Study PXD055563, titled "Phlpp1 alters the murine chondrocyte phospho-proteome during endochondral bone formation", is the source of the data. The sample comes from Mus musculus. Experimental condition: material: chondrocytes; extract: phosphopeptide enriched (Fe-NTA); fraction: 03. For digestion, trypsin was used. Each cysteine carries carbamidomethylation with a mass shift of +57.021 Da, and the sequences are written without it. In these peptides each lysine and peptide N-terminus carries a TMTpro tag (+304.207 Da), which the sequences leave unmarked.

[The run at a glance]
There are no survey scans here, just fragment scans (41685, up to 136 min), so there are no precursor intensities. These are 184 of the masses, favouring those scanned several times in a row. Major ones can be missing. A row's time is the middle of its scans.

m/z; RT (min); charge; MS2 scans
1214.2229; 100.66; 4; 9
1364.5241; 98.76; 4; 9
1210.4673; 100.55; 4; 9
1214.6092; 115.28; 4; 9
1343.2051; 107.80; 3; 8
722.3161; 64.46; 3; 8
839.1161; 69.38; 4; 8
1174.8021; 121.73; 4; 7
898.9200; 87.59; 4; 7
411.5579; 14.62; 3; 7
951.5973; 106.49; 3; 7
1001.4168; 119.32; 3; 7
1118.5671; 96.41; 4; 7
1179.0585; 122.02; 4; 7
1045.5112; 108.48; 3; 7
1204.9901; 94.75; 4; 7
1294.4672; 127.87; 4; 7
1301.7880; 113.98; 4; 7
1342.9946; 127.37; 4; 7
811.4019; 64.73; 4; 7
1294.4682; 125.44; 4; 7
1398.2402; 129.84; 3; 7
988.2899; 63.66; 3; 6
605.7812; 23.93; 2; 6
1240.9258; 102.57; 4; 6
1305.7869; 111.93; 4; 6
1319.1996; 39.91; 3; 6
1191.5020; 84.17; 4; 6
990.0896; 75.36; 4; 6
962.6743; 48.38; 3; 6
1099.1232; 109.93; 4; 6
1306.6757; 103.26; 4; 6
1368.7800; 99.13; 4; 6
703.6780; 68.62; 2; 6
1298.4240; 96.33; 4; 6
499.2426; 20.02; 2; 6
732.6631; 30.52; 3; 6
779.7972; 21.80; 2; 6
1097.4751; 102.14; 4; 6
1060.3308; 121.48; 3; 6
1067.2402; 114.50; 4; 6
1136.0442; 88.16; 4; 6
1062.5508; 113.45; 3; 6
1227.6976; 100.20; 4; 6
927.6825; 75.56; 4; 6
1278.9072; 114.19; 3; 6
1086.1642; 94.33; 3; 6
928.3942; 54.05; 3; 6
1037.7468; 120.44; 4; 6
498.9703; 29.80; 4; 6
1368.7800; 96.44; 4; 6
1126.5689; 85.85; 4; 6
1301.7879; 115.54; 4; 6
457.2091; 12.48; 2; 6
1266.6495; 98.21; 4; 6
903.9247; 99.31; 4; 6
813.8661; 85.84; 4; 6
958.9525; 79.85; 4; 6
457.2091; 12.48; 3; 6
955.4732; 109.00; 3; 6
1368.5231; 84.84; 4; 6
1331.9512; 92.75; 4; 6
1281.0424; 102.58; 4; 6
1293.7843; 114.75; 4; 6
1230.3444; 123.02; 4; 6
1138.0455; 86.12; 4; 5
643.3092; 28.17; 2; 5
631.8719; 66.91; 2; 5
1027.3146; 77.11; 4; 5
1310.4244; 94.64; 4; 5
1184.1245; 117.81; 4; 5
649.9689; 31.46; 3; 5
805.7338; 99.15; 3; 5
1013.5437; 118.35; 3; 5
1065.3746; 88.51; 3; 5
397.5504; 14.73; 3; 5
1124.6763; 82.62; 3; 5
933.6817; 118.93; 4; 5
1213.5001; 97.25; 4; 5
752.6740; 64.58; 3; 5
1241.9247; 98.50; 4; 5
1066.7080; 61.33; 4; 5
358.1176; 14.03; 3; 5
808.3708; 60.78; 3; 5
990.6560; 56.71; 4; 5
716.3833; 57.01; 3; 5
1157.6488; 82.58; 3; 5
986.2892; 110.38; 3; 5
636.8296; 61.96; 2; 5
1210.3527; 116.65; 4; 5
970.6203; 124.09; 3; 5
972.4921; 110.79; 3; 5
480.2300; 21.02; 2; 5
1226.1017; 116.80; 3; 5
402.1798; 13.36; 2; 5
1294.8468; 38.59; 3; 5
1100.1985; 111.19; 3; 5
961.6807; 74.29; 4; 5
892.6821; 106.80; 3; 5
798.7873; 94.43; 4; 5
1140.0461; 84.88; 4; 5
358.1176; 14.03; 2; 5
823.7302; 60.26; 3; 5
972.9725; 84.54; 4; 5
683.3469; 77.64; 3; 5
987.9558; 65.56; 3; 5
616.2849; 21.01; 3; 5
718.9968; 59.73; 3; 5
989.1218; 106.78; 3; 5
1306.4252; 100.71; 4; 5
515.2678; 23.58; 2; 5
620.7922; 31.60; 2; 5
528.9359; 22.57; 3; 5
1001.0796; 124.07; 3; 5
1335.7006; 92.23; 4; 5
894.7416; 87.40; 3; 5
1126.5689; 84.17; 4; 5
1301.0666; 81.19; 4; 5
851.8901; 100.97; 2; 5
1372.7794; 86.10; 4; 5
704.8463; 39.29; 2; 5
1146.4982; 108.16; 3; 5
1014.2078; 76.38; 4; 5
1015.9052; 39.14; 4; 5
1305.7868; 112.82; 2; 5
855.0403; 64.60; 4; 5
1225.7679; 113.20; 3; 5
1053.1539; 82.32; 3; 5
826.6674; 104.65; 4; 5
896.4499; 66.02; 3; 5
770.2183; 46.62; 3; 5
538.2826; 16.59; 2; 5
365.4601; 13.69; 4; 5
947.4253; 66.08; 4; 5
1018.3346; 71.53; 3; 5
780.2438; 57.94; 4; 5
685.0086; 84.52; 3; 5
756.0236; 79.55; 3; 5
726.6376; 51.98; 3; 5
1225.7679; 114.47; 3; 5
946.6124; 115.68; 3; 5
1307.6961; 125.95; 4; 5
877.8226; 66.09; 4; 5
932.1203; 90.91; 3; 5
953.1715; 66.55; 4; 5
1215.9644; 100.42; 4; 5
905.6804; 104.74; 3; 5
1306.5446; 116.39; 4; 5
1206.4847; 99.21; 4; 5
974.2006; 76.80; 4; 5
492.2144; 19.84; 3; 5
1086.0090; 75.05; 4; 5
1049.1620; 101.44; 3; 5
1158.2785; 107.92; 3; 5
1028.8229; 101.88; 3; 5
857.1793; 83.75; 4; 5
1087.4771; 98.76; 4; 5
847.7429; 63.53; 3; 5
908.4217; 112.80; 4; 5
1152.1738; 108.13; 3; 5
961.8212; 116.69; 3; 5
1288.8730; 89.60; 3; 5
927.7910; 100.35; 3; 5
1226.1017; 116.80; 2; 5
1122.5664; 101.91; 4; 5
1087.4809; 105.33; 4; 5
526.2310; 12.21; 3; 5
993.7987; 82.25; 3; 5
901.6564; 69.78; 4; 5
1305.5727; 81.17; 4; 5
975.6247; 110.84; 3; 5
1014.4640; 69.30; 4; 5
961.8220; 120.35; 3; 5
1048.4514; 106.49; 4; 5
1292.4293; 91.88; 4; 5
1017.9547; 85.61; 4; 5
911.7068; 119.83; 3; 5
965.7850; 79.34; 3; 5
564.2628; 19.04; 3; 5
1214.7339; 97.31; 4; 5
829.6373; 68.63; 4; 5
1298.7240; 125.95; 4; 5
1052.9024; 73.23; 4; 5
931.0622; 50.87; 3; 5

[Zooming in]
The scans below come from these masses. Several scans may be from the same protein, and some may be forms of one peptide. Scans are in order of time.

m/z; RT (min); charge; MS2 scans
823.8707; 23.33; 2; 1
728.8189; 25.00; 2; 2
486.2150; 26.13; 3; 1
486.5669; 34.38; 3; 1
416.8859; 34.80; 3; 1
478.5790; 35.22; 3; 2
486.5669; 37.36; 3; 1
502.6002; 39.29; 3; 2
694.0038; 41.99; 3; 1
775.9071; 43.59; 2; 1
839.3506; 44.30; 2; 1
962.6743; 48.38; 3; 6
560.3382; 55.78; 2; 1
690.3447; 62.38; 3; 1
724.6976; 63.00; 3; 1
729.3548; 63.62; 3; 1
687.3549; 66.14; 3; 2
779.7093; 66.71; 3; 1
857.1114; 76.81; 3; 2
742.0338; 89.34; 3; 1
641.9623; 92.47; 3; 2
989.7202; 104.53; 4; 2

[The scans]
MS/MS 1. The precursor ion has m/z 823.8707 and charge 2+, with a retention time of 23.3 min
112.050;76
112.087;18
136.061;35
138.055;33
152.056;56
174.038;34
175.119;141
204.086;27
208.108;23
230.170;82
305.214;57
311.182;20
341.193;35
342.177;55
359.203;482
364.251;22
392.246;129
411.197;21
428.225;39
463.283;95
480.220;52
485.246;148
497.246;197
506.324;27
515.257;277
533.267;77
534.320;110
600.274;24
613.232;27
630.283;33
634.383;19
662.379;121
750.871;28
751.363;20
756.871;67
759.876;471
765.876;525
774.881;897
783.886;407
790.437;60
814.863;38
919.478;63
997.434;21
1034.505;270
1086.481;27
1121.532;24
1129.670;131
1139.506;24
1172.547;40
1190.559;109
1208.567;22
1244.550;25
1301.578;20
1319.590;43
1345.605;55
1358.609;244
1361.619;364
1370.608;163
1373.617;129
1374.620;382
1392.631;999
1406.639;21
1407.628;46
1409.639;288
Suggested sequence: SAAQQEN[Deamidated]S[Phospho]SPSR
Match probability: 85%
Protein: CDKN2A-interacting protein (Cdkn2aip, Q8BI72)
Fragment annotation: 175.119 y1, 359.203 y3, 613.232 y5, 392.246 b1, 463.283 b2, 534.320 b3, 662.379 b4, 790.437 b5, 919.478 b6, 1034.505 b7, 341.193 y3-H2O, 342.177 y3-NH3, 428.225 y4-H2O, 515.257 y5-H3PO4, 630.283 y6-H3PO4, 1086.481 y10-H3PO4, 1190.559 b9-H3PO4, 364.251 a1, 506.324 a3, 634.383 a4, 774.881 p-H3PO4++, 814.863 p-H2O++, 112.087 immonium R-NH3, 305.214 intact tag

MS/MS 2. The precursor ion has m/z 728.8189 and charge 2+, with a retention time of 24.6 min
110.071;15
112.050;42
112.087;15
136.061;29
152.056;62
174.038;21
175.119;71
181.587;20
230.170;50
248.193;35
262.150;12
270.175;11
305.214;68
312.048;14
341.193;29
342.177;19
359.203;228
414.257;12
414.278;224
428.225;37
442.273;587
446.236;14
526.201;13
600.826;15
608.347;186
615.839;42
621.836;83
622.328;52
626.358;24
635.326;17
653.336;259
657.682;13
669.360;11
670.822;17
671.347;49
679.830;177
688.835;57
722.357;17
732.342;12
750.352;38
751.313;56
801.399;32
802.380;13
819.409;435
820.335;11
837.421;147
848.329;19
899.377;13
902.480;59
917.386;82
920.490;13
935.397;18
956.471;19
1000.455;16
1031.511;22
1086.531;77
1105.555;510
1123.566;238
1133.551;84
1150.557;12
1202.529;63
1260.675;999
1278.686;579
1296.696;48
Suggested sequence: HPS[Phospho]PQS[Phospho]PSR
Match probability: 99%
Protein: Synaptopodin (Synpo, Q8CC35)
Fragment annotation: 175.119 y1, 262.150 y2, 359.203 y3, 526.201 y4, 751.313 y6, 442.273 b1, 341.193 y3-H2O, 342.177 y3-NH3, 428.225 y4-H3PO4, 653.336 y6-H3PO4, 820.335 y7-H3PO4, 917.386 y8-H3PO4, 608.347 b3-H3PO4, 1000.455 b6-H3PO4, 414.278 a1, 679.830 p-H3PO4++, 110.071 immonium H, 112.087 immonium R-NH3, 305.214 intact tag

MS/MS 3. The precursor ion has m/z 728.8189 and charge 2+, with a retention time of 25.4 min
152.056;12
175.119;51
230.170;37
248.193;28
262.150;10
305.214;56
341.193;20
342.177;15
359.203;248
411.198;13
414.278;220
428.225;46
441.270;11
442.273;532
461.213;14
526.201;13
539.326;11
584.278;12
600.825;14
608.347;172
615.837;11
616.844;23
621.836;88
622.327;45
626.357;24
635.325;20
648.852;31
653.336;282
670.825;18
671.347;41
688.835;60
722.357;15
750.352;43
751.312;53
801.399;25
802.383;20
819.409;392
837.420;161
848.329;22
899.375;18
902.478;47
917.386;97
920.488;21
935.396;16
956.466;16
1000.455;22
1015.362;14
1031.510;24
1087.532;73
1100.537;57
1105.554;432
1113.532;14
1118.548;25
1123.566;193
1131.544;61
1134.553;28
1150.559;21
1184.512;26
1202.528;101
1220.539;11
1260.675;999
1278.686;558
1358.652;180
The same precursor as scan 2. The peaks in common include that scan's b1, y1, y2, y3, y4 and y6.
Suggested sequence: HPS[Phospho]PQS[Phospho]PSR
Match probability: 99%
Protein: Synaptopodin (Synpo, Q8CC35)
Fragment annotation: 175.119 y1, 262.150 y2, 359.203 y3, 526.201 y4, 751.312 y6, 1015.362 y8, 442.273 b1, 539.326 b2, 341.193 y3-H2O, 342.177 y3-NH3, 428.225 y4-H3PO4, 653.336 y6-H3PO4, 917.386 y8-H3PO4, 608.347 b3-H3PO4, 1000.455 b6-H3PO4, 414.278 a1, 305.214 intact tag

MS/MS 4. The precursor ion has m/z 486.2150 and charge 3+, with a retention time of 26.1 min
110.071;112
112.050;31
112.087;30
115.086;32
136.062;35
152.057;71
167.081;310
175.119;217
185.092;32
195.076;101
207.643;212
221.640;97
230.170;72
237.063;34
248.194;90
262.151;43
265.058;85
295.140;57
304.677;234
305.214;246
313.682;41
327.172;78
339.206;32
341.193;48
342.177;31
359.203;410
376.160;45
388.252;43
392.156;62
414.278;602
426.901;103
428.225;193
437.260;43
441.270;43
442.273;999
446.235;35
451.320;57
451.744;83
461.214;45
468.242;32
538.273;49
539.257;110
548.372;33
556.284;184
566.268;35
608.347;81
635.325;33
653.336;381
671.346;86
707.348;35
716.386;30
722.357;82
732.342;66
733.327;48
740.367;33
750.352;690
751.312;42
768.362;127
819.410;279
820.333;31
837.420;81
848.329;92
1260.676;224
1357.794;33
Same neutral mass as scan 2, in a different charge state. Recurring here: scan 2's b1, y1, y2, y3 and y6.
Suggested sequence: HPS[Phospho]PQS[Phospho]PSR
Match probability: 99%
Protein: Synaptopodin (Synpo, Q8CC35)
Fragment annotation: 175.119 y1, 262.151 y2, 359.203 y3, 751.312 y6, 376.160 y6++, 442.273 b1, 221.640 b1++, 341.193 y3-H2O, 342.177 y3-NH3, 428.225 y4-H3PO4, 556.284 y5-H3PO4, 653.336 y6-H3PO4, 327.172 y6-H3PO4++, 820.333 y7-H3PO4, 608.347 b3-H3PO4, 304.677 b3-H3PO4++, 414.278 a1, 167.081 int. PS-H2O, 185.092 int. PS, 237.063 int. PS[Phospho]-CO, 265.058 int. PS[Phospho], 110.071 immonium H, 112.087 immonium R-NH3, 305.214 intact tag

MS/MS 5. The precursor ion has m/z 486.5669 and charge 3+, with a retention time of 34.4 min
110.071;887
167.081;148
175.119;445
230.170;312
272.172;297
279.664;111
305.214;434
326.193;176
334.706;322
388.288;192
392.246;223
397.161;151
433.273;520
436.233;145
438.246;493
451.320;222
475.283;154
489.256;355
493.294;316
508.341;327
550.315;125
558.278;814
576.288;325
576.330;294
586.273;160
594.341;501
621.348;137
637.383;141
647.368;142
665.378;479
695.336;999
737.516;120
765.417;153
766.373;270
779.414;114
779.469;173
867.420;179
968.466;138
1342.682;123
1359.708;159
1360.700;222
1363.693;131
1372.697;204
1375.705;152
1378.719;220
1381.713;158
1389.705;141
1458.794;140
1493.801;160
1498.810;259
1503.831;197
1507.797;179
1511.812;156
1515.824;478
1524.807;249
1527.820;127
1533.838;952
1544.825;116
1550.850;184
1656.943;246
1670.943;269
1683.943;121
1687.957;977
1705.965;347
Suggested sequence: STTAHS[Phospho]WQR
Match probability: 99%
Protein: G patch domain-containing protein 8 (Gpatch8, A2A6A1)
Fragment annotation: 175.119 y1, 489.256 y3, 397.161 y5++, 392.246 b1, 493.294 b2, 594.341 b3, 665.378 b4, 558.278 y4-H3PO4, 695.336 y5-H3PO4, 766.373 y6-H3PO4, 867.420 y7-H3PO4, 968.466 y8-H3PO4, 475.283 b2-H2O, 576.330 b3-H2O, 647.368 b4-H2O, 436.233 b6-H3PO4++, 637.383 a4, 110.071 immonium H, 305.214 intact tag

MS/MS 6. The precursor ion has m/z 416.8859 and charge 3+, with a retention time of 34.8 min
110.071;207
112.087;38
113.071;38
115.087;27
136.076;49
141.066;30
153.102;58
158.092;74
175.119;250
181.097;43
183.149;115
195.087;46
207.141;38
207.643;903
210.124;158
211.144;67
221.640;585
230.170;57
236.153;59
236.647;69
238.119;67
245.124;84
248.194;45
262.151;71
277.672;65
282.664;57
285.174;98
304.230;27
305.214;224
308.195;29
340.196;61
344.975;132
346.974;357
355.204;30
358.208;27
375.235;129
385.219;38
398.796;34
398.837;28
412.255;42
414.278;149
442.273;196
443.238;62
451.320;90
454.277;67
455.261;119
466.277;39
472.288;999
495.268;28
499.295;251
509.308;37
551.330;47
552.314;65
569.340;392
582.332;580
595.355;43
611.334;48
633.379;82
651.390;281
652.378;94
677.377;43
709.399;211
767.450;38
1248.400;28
Suggested sequence: HGT[Phospho]PPLSR
Match probability: 99%
Protein: Synaptopodin (Synpo, Q8CC35)
Fragment annotation: 175.119 y1, 262.151 y2, 375.235 y3, 472.288 y4, 236.647 y4++, 569.340 y5, 285.174 y5++, 442.273 b1, 221.640 b1++, 499.295 b2, 158.092 y1-NH3, 245.124 y2-NH3, 358.208 y3-NH3, 454.277 y4-H2O, 455.261 y4-NH3, 551.330 y5-H2O, 552.314 y5-NH3, 652.378 y6-H3PO4, 709.399 y7-H3PO4, 355.204 y7-H3PO4++, 582.332 b3-H3PO4, 340.196 b4-H3PO4++, 414.278 a1, 183.149 int. PL-CO, 211.144 int. PL, 308.195 int. PPL, 110.071 immonium H, 112.087 immonium R-NH3, 305.214 intact tag

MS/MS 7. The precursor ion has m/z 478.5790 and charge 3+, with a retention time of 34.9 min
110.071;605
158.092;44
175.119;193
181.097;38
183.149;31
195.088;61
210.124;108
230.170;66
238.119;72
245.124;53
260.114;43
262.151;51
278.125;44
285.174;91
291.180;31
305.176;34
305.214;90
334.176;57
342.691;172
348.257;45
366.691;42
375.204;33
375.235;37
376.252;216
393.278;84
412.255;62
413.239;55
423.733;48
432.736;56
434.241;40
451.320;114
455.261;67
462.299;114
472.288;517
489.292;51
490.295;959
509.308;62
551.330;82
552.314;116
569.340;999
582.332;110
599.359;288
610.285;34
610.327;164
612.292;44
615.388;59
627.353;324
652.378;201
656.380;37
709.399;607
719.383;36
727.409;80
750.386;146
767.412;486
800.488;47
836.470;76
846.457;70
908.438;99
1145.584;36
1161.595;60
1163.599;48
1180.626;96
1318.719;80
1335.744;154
Against scan 6, this peptide measures about 185.08 Da heavier. Shared peaks include that scan's y1, y2, y3, y4, y5 and y5++. Moved by the same mass: scan 6's b1 to 627.353 (b3 here).
Suggested sequence: ANHGT[Phospho]PPLSR
Match probability: 99%
Protein: Synaptopodin (Synpo, Q8CC35)
Fragment annotation: 175.119 y1, 262.151 y2, 375.235 y3, 472.288 y4, 569.340 y5, 285.174 y5++, 376.252 b1, 490.295 b2, 627.353 b3, 342.691 b4++, 158.092 y1-NH3, 245.124 y2-NH3, 455.261 y4-NH3, 551.330 y5-H2O, 552.314 y5-NH3, 652.378 y6-H3PO4, 709.399 y7-H3PO4, 846.457 y8-H3PO4, 423.733 y8-H3PO4++, 610.327 b3-NH3, 305.176 b3-H2O++, 334.176 b4-NH3++, 767.412 b5-H3PO4, 432.736 b6-H3PO4++, 348.257 a1, 462.299 a2, 599.359 a3, 195.088 int. HG, 110.071 immonium H, 305.214 intact tag

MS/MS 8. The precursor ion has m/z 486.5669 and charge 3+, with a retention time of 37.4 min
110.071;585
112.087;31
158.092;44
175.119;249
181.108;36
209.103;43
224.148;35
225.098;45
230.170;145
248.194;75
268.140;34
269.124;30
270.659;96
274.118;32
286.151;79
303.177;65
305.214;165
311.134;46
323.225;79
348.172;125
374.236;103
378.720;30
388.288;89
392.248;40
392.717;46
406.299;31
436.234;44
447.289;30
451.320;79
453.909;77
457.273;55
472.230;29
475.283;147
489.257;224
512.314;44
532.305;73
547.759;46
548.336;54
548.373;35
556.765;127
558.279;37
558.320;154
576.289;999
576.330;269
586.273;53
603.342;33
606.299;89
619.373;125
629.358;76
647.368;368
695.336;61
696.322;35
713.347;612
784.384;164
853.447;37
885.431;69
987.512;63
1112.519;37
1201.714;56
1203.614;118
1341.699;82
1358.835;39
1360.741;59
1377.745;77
Same precursor as scan 5, but 3 min later. A modification may sit on another residue here, which would move the fragments between the two sites. The peaks in common include that scan's b1, y1 and y3.
Suggested sequence: ST[Phospho]TAHSWQR
Match probability: 70%
Close rivals: S[Phospho]TTAHSWQR [25%]
Too few site-determining ions to place the modification firmly.
Protein: G patch domain-containing protein 8 (Gpatch8, A2A6A1)
Fragment annotation (best match): 175.119 y1, 303.177 y2, 489.257 y3, 576.289 y4, 713.347 y5, 784.384 y6, 885.431 y7, 392.248 b1, 158.092 y1-NH3, 286.151 y2-NH3, 472.230 y3-NH3, 558.279 y4-H2O, 695.336 y5-H2O, 696.322 y5-NH3, 348.172 y5-H2O++, 475.283 b2-H3PO4, 576.330 b3-H3PO4, 647.368 b4-H3PO4, 392.717 b5-H3PO4++, 436.234 b6-H3PO4++, 453.909 p-H3PO4+++, 181.108 int. AH-CO, 209.103 int. AH, 225.098 int. HS, 274.118 int. SW, 110.071 immonium H, 112.087 immonium R-NH3, 305.214 intact tag

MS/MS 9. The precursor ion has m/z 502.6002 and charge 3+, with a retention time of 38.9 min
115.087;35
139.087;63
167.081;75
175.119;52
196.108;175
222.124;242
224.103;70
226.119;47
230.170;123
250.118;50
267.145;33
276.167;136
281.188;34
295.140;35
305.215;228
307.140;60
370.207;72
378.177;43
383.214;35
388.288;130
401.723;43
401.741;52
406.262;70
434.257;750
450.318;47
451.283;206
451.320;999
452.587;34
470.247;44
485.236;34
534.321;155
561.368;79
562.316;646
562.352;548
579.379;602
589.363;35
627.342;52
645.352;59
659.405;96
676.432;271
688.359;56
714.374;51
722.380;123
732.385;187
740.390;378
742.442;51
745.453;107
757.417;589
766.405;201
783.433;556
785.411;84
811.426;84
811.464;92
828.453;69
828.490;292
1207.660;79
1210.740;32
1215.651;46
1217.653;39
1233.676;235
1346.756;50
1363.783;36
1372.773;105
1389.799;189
Suggested sequence: EQTS[Phospho]PQK
Match probability: 85%
Close rivals: EQT[Phospho]SPQK [10%]
Too few site-determining ions to place the modification firmly.
Protein: Protein ELYS (Ahctf1, Q8CJF7)
Fragment annotation (best match): 451.320 y1, 579.379 y2, 676.432 y3, 434.257 b1, 562.316 b2, 561.368 y2-H2O, 562.352 y2-NH3, 659.405 y3-NH3, 745.453 y4-H3PO4, 645.352 b3-H2O, 732.385 b4-H3PO4, 406.262 a1, 534.321 a2, 226.119 int. PQ, 305.215 intact tag

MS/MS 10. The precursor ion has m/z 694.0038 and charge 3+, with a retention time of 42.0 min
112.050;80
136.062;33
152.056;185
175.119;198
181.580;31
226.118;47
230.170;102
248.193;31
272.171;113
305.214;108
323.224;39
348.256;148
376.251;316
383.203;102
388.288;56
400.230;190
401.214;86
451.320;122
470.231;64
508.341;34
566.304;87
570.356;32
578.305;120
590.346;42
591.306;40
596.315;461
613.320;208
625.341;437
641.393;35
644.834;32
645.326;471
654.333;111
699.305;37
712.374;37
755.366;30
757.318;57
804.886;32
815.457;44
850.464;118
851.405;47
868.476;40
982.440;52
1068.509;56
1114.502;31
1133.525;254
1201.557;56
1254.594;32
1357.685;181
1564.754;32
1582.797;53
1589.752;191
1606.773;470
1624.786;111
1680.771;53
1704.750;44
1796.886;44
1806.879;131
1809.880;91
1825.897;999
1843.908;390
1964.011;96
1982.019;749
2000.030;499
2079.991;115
Suggested sequence: APPASSMADRS[Phospho]PQPQR
Match probability: 90%
Close rivals: APPASS[Phospho]MADRSPQPQR [5%]
Too few site-determining ions to place the modification firmly.
Protein: Synaptopodin (Synpo, Q8CC35)
Fragment annotation (best match): 175.119 y1, 400.230 y3, 625.341 y5, 1704.750 y15, 376.251 b1, 570.356 b3, 641.393 b4, 815.457 b6, 644.834 b10++, 1680.771 b13, 383.203 y3-NH3, 850.464 y7-H3PO4, 1254.594 y11-H3PO4, 755.366 y14-H3PO4++, 1606.773 y15-H3PO4, 1357.685 b11-H3PO4, 1582.797 b13-H3PO4, 348.256 a1, 2079.991 p, 305.214 intact tag

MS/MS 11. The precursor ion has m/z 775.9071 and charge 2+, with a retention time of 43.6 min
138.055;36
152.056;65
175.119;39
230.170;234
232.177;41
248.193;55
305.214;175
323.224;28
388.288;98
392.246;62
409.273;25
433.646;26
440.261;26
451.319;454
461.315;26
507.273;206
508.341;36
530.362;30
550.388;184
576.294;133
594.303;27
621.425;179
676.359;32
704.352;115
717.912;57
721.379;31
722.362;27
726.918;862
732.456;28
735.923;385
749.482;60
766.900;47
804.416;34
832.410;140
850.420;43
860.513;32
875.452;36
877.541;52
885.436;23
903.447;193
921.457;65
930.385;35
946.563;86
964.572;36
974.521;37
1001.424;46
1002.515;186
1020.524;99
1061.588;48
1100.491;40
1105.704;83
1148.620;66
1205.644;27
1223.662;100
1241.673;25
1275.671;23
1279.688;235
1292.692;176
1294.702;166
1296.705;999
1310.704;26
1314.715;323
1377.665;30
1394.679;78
Suggested sequence: SDS[Phospho]QQAVK
Match probability: 99%
Protein: Sorting nexin-17 (Snx17, Q8BVL3)
Fragment annotation: 451.319 y1, 550.388 y2, 621.425 y3, 749.482 y4, 877.541 y5, 392.246 b1, 507.273 b2, 930.385 b5, 1001.424 b6, 1100.491 b7, 732.456 y4-NH3, 860.513 y5-NH3, 946.563 y6-H3PO4, 1061.588 y7-H3PO4, 576.294 b3-H3PO4, 704.352 b4-H3PO4, 832.410 b5-H3PO4, 903.447 b6-H3PO4, 1002.515 b7-H3PO4, 726.918 p-H3PO4++, 766.900 p-H2O++, 305.214 intact tag

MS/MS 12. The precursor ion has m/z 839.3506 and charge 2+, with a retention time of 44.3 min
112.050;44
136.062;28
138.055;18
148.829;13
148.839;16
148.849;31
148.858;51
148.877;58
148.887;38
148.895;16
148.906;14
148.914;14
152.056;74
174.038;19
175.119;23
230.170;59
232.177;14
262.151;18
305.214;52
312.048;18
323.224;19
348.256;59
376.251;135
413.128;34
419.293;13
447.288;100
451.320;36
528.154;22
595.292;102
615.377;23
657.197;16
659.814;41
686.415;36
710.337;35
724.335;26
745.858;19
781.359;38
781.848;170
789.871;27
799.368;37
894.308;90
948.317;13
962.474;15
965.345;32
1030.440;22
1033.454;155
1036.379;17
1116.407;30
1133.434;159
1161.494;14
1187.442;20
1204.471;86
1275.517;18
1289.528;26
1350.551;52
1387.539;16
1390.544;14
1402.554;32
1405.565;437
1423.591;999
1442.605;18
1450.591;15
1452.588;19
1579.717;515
Suggested sequence: not identified

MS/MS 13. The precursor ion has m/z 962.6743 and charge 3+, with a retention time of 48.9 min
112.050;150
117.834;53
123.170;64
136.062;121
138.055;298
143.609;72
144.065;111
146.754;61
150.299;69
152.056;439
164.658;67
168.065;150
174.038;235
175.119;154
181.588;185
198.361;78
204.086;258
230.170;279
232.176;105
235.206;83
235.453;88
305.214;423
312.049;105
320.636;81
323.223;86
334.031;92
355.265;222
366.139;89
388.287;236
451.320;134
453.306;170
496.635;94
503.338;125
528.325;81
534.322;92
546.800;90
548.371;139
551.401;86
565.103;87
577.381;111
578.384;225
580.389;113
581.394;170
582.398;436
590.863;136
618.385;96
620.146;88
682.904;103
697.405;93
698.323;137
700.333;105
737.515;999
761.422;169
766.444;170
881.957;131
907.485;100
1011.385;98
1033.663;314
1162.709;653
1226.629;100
Suggested sequence: unknown

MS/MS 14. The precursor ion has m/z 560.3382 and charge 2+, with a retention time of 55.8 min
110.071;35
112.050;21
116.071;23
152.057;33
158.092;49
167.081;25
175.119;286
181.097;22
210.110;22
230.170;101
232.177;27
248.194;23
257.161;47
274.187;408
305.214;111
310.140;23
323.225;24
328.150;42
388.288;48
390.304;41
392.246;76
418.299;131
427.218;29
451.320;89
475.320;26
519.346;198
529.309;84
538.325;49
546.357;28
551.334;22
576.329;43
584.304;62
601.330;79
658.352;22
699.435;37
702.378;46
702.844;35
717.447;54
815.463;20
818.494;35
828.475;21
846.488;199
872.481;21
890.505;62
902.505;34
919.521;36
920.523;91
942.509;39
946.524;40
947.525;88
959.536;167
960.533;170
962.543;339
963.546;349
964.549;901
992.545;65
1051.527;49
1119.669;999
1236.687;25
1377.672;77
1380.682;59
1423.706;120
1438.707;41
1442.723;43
Suggested sequence: LTPTEVR
Match probability: 99%
Protein: Proteasome subunit alpha type-2 (Psma2, P49722)
Fragment annotation: 175.119 y1, 274.187 y2, 601.330 y5, 702.378 y6, 418.299 b1, 519.346 b2, 717.447 b4, 846.488 b5, 158.092 y1-NH3, 257.161 y2-NH3, 584.304 y5-NH3, 699.435 b4-H2O, 828.475 b5-H2O, 390.304 a1, 818.494 a5, 551.334 p-H2O++, 1119.669 p, 310.140 int. PTE-H2O, 328.150 int. PTE, 427.218 int. PTEV, 305.214 intact tag

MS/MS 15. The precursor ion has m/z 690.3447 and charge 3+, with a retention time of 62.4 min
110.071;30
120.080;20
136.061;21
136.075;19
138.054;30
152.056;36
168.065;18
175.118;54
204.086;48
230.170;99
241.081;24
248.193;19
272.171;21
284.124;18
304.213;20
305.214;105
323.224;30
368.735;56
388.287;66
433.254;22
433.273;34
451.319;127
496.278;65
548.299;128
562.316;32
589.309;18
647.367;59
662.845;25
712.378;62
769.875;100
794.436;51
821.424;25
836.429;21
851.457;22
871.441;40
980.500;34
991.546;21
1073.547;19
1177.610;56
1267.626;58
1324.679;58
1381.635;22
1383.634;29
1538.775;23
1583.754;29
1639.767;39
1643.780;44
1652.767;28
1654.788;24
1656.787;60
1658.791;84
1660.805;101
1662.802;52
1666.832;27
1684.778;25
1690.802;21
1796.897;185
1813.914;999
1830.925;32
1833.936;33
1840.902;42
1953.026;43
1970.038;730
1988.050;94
Suggested sequence: QDVFGEGS[Phospho]EERK
Match probability: 99%
Protein: Solute carrier family 38 member 10 (Slc38a10, Q5I012)
Fragment annotation: 451.319 y1, 304.213 y2++, 368.735 y3++, 433.254 y4++, 433.273 b1, 548.299 b2, 647.367 b3, 794.436 b4, 851.457 b5, 980.500 b6, 991.546 y6-H3PO4, 496.278 y6-H3PO4++, 1177.610 y8-H3PO4, 589.309 y8-H3PO4++, 1324.679 y9-H3PO4, 662.845 y9-H3PO4++, 712.378 y10-H3PO4++, 1538.775 y11-H3PO4, 120.080 immonium F, 305.214 intact tag

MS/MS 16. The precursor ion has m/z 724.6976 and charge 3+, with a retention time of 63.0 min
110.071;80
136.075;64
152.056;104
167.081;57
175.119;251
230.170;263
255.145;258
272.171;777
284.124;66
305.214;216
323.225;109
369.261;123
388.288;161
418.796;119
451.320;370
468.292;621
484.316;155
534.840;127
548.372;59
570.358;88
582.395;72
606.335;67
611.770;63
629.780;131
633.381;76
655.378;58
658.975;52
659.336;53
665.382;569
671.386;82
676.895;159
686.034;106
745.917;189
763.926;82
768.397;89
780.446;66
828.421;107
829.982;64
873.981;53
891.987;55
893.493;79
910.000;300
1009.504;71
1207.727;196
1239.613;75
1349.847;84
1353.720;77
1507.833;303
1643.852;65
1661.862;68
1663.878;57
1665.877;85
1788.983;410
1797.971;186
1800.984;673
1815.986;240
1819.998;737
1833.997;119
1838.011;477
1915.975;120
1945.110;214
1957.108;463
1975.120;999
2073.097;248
Suggested sequence: KVMTAS[Phospho]GSSS[Phospho]PVPR
Match probability: 85%
Close rivals: KVMTAS[Phospho]GSS[Phospho]SPVPR [10%]
Too few site-determining ions to place the modification firmly.
Protein: Synaptopodin (Synpo, Q8CC35)
Fragment annotation (best match): 175.119 y1, 272.171 y2, 468.292 y4, 369.261 b1++, 418.796 b2++, 484.316 b3++, 534.840 b4++, 570.358 b5++, 255.145 y2-NH3, 768.397 y8-H3PO4, 633.381 b7-H3PO4++, 676.895 b8-H3PO4++, 305.214 intact tag

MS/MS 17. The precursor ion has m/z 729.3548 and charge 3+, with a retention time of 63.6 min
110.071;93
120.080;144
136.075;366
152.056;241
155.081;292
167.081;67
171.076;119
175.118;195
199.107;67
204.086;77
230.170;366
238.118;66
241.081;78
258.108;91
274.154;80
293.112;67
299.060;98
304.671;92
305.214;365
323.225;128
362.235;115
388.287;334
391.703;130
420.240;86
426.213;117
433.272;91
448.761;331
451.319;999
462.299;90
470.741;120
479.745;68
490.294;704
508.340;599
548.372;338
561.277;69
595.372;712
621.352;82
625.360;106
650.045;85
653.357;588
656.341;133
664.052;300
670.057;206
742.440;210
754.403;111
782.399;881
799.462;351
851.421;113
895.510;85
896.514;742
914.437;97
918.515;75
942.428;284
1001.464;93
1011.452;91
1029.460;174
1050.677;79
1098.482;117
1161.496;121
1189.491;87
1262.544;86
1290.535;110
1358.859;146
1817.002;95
Suggested sequence: GQYECSCTPGFSGK
Match probability: 99%
Protein: Protein delta homolog 1 (Dlk1, Q09163)
Fragment annotation: 451.319 y1, 508.340 y2, 595.372 y3, 742.440 y4, 799.462 y5, 896.514 y6, 448.761 y6++, 362.235 b1, 490.294 b2, 653.357 b3, 782.399 b4, 942.428 b5, 1029.460 b6, 1189.491 b7, 1290.535 b8, 1011.452 b6-H2O, 462.299 a2, 625.360 a3, 754.403 a4, 914.437 a5, 1001.464 a6, 1161.496 a7, 1262.544 a8, 155.081 int. PG, 199.107 int. TP, 293.112 int. YE, 120.080 immonium F, 136.075 immonium Y, 305.214 intact tag

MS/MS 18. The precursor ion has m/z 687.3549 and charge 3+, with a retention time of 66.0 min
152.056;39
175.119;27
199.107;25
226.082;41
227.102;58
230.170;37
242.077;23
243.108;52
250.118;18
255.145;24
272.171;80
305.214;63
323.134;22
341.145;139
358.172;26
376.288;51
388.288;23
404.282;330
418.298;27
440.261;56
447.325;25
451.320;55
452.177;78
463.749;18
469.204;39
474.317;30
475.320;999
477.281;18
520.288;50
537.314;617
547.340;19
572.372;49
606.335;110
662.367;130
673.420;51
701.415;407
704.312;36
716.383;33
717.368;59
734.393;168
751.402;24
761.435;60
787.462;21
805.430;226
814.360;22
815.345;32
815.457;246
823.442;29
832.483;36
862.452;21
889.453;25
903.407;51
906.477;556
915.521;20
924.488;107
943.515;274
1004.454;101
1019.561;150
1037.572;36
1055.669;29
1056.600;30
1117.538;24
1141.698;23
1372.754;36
Suggested sequence: VAPENQLTAQS[Phospho]PPAPR
Match probability: 99%
Protein: Protein ELYS (Ahctf1, Q8CJF7)
Fragment annotation: 175.119 y1, 272.171 y2, 440.261 y4, 537.314 y5, 704.312 y6, 903.407 y8, 1004.454 y9, 1117.538 y10, 404.282 b1, 475.320 b2, 572.372 b3, 701.415 b4, 815.457 b5, 943.515 b6, 1056.600 b7, 255.145 y2-NH3, 520.288 y5-NH3, 606.335 y6-H3PO4, 734.393 y7-H3PO4, 814.360 y7-H2O, 815.345 y7-NH3, 805.430 y8-H3PO4, 906.477 y9-H3PO4, 1019.561 y10-H3PO4, 376.288 a1, 447.325 a2, 673.420 a4, 787.462 a5, 915.521 a6, 199.107 int. PE-CO, 227.102 int. PE, 243.108 int. NQ, 323.134 int. PEN-H2O, 341.145 int. PEN, 469.204 int. PENQ, 305.214 intact tag

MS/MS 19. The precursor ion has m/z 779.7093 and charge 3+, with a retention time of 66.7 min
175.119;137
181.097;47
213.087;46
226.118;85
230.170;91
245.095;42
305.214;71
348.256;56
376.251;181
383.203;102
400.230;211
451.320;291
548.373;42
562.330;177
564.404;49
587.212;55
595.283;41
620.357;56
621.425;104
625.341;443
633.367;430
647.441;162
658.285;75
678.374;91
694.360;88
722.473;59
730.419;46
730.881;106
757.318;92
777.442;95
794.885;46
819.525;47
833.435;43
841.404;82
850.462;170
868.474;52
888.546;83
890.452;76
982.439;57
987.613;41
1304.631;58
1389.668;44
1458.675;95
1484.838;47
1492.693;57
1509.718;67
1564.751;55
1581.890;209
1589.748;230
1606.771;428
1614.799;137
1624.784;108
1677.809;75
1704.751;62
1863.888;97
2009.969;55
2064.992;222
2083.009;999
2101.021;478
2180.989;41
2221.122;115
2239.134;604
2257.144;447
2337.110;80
Relative to scan 10, the neutral mass is about 257.12 Da heavier. Shared peaks include scan 10's b1, y1, y3, y5 and y15.
Suggested sequence: AWAPPASSMADRS[Phospho]PQPQR
Match probability: 95%
Protein: Synaptopodin (Synpo, Q8CC35)
Fragment annotation: 175.119 y1, 400.230 y3, 625.341 y5, 1704.751 y15, 376.251 b1, 562.330 b2, 633.367 b3, 730.419 b4, 1389.668 b11, 383.203 y3-NH3, 694.360 y6-H3PO4, 850.462 y7-H3PO4, 1509.718 y14-H3PO4, 1606.771 y15-H3PO4, 1677.809 y16-H3PO4, 1863.888 y17-H3PO4, 1614.799 b13-H3PO4, 348.256 a1, 2337.110 p, 305.214 intact tag

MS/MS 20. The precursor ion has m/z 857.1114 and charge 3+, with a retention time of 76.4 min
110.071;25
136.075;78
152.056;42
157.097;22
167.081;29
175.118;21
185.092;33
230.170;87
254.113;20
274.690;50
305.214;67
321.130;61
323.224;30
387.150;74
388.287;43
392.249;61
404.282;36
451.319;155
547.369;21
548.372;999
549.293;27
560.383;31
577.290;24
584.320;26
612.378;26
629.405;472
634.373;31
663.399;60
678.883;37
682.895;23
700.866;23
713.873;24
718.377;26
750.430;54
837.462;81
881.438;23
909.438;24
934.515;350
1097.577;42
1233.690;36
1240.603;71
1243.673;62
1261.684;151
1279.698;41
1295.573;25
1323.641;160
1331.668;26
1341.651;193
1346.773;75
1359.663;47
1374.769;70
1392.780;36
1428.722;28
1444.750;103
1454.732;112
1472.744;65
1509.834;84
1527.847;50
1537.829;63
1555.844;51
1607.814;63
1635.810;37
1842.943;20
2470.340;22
Suggested sequence: VRS[Phospho]PPSYSTLYPSSDPK
Match probability: 90%
Close rivals: VRSPPS[Phospho]YSTLYPSSDPK [5%]
Too few site-determining ions to place the modification firmly.
Protein: Synaptopodin (Synpo, Q8CC35)
Fragment annotation (best match): 451.319 y1, 548.372 y2, 274.690 y2++, 663.399 y3, 750.430 y4, 837.462 y5, 934.515 y6, 1097.577 y7, 549.293 y7++, 1842.943 y14, 404.282 b1, 560.383 b2, 1359.663 b9, 1472.744 b10, 1635.810 b11, 629.405 b3-H3PO4, 577.290 b7-H2O++, 1240.603 b8-H2O, 1261.684 b9-H3PO4, 1341.651 b9-H2O, 1374.769 b10-H3PO4, 1454.732 b10-H2O, 1537.829 b11-H3PO4, 1331.668 a9, 1444.750 a10, 1607.814 a11, 157.097 int. PS-CO, 167.081 int. PS-H2O, 185.092 int. PS, 387.150 int. PSSD, 136.075 immonium Y, 305.214 intact tag

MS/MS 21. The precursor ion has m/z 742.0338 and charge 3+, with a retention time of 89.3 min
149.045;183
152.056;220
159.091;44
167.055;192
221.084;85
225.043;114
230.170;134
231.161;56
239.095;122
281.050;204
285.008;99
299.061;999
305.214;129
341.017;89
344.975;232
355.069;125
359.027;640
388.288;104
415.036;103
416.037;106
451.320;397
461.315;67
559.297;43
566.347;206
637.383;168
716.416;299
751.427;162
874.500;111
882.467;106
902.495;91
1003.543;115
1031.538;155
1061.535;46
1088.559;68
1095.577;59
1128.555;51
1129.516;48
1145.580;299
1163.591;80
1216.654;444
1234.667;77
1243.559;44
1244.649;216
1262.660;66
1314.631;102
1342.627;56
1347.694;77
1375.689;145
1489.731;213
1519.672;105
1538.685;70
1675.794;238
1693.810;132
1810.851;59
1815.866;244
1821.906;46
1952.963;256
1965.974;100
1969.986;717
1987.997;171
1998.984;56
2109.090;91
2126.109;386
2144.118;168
Suggested sequence: RWS[Phospho]WEGGVMNADK
Match probability: 99%
Protein: MAP7 domain-containing protein 3 (Map7d3, A2AEY4)
Fragment annotation: 451.320 y1, 566.347 y2, 637.383 y3, 751.427 y4, 882.467 y5, 1095.577 y8, 461.315 b1, 231.161 b1++, 1129.516 b5, 1243.559 b7, 1342.627 b8, 716.416 b3-H3PO4, 902.495 b4-H3PO4, 1031.538 b5-H3PO4, 1088.559 b6-H3PO4, 1145.580 b7-H3PO4, 1244.649 b8-H3PO4, 1375.689 b9-H3PO4, 1489.731 b10-H3PO4, 1675.794 b12-H3PO4, 1314.631 a8, 159.091 immonium W, 305.214 intact tag

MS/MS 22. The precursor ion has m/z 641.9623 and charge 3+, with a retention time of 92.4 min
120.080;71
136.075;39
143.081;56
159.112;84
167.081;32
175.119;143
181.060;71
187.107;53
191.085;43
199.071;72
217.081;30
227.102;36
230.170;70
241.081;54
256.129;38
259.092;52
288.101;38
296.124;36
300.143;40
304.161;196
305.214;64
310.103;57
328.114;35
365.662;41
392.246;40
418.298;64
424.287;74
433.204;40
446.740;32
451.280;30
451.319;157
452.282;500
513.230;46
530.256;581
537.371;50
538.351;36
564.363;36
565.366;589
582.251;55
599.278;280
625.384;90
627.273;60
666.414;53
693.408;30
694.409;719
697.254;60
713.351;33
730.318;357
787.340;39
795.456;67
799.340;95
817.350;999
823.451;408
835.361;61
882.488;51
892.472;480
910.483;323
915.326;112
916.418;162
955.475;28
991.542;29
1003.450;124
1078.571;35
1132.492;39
Suggested sequence: FLEESVSMS[Phospho]PEER
Match probability: 99%
Protein: Ubiquitin carboxyl-terminal hydrolase (Uchl3, A0A2I3BQ39) (or a close relative)
Fragment annotation: 175.119 y1, 304.161 y2, 433.204 y3, 530.256 y4, 697.254 y5, 915.326 y7, 452.282 b1, 565.366 b2, 694.409 b3, 823.451 b4, 910.483 b5, 513.230 y4-NH3, 599.278 y5-H3PO4, 300.143 y5-H3PO4++, 730.318 y6-H3PO4, 365.662 y6-H3PO4++, 817.350 y7-H3PO4, 916.418 y8-H3PO4, 1003.450 y9-H3PO4, 1132.492 y10-H3PO4, 892.472 b5-H2O, 991.542 b6-H2O, 1078.571 b7-H2O, 424.287 a1, 537.371 a2, 666.414 a3, 795.456 a4, 882.488 a5, 159.112 int. SV-CO, 187.107 int. SV, 199.071 int. ES-H2O, 217.081 int. ES, 227.102 int. PE, 241.081 int. EE-H2O, 259.092 int. EE, 120.080 immonium F, 305.214 intact tag

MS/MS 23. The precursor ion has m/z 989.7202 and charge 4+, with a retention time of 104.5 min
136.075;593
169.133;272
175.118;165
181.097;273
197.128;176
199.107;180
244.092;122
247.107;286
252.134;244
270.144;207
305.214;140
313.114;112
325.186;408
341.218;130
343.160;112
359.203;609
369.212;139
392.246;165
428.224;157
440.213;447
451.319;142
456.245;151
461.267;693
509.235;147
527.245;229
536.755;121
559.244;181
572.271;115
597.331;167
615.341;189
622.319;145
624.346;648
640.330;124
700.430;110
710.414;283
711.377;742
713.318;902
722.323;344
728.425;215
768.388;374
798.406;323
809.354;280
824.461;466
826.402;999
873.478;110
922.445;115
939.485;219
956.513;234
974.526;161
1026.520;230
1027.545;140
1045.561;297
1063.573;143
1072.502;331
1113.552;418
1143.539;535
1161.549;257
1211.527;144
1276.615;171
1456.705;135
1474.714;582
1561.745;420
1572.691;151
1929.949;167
Suggested sequence: SS[Phospho]PGLYTAPVQDSLQPTAVSPTYSSDISPVS[Phospho]PSR
Match probability: 98%
Protein: Synaptopodin (Synpo, Q8CC35)
Fragment annotation: 175.118 y1, 359.203 y3, 722.323 y6, 809.354 y7, 922.445 y8, 1211.527 y11, 1572.691 y14, 392.246 b1, 559.244 b2, 713.318 b4, 826.402 b5, 1161.549 b8, 428.224 y4-H3PO4, 624.346 y6-H3PO4, 711.377 y7-H3PO4, 824.461 y8-H3PO4, 939.485 y9-H3PO4, 1026.520 y10-H3PO4, 1113.552 y11-H3PO4, 1276.615 y12-H3PO4, 1474.714 y14-H3PO4, 1561.745 y15-H3PO4, 1929.949 y19-H3PO4, 461.267 b2-H3PO4, 615.341 b4-H3PO4, 728.425 b5-H3PO4, 1072.502 b7-H2O, 1063.573 b8-H3PO4, 1143.539 b8-H2O, 798.406 a5, 169.133 int. PV-CO, 181.097 int. PT-H2O, 197.128 int. PV, 199.107 int. PT, 244.092 int. QD, 252.134 int. TAP-H2O, 270.144 int. TAP, 325.186 int. PVQ, 343.160 int. VQD, 369.212 int. TAPV, 440.213 int. PVQD, 456.245 int. PTAVS, 527.245 int. PVQDS, 640.330 int. PVQDSL, 136.075 immonium Y, 305.214 intact tag

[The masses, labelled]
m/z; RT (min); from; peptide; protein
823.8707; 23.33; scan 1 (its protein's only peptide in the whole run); SAAQQEN[Deamidated]S[Phospho]SPSR; Cdkn2aip (rests on one peptide)
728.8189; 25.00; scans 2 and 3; HPS[Phospho]PQS[Phospho]PSR; Synpo
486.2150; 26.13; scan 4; HPS[Phospho]PQS[Phospho]PSR; Synpo
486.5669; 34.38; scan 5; STTAHS[Phospho]WQR; Gpatch8
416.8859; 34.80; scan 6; HGT[Phospho]PPLSR; Synpo
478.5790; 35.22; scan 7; ANHGT[Phospho]PPLSR; Synpo
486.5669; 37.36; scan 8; ST[Phospho]TAHSWQR (site uncertain); Gpatch8
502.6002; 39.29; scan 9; EQTS[Phospho]PQK (site uncertain); Ahctf1
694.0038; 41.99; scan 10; APPASSMADRS[Phospho]PQPQR (site uncertain); Synpo
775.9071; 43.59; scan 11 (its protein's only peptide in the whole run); SDS[Phospho]QQAVK; Snx17 (rests on one peptide)
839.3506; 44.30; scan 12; no label; -
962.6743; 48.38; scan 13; no label; -
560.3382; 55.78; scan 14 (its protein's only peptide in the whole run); LTPTEVR; Psma2 (rests on one peptide)
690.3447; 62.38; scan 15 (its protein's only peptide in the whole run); QDVFGEGS[Phospho]EERK; Slc38a10 (rests on one peptide)
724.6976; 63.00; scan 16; KVMTAS[Phospho]GSSS[Phospho]PVPR (site uncertain); Synpo
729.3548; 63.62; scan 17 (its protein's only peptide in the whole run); GQYECSCTPGFSGK; Dlk1 (rests on one peptide)
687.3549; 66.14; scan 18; VAPENQLTAQS[Phospho]PPAPR; Ahctf1
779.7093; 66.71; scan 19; AWAPPASSMADRS[Phospho]PQPQR; Synpo
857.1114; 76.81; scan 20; VRS[Phospho]PPSYSTLYPSSDPK (site uncertain); Synpo
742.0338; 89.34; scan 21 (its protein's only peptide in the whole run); RWS[Phospho]WEGGVMNADK; Map7d3 (rests on one peptide)
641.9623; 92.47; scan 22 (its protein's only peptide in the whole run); FLEESVSMS[Phospho]PEER; Uchl3 (or a close relative) (rests on one peptide)
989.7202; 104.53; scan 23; SS[Phospho]PGLYTAPVQDSLQPTAVSPTYSSDISPVS[Phospho]PSR; Synpo

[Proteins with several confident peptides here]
- Scans 2, 3, 4, 6, 7, 10, 16, 19, 20 and 23: 8 peptides of Synaptopodin (Synpo, Q8CC35). These scans cover residues 65-74, 109-122, 225-233, 500-517, 565-581 and 863-896 of its 929 residues.
- Scans 9 and 18: 2 peptides of Protein ELYS (Ahctf1, Q8CJF7). These scans cover residues 1782-1797 and 1977-1983 of its 2243 residues.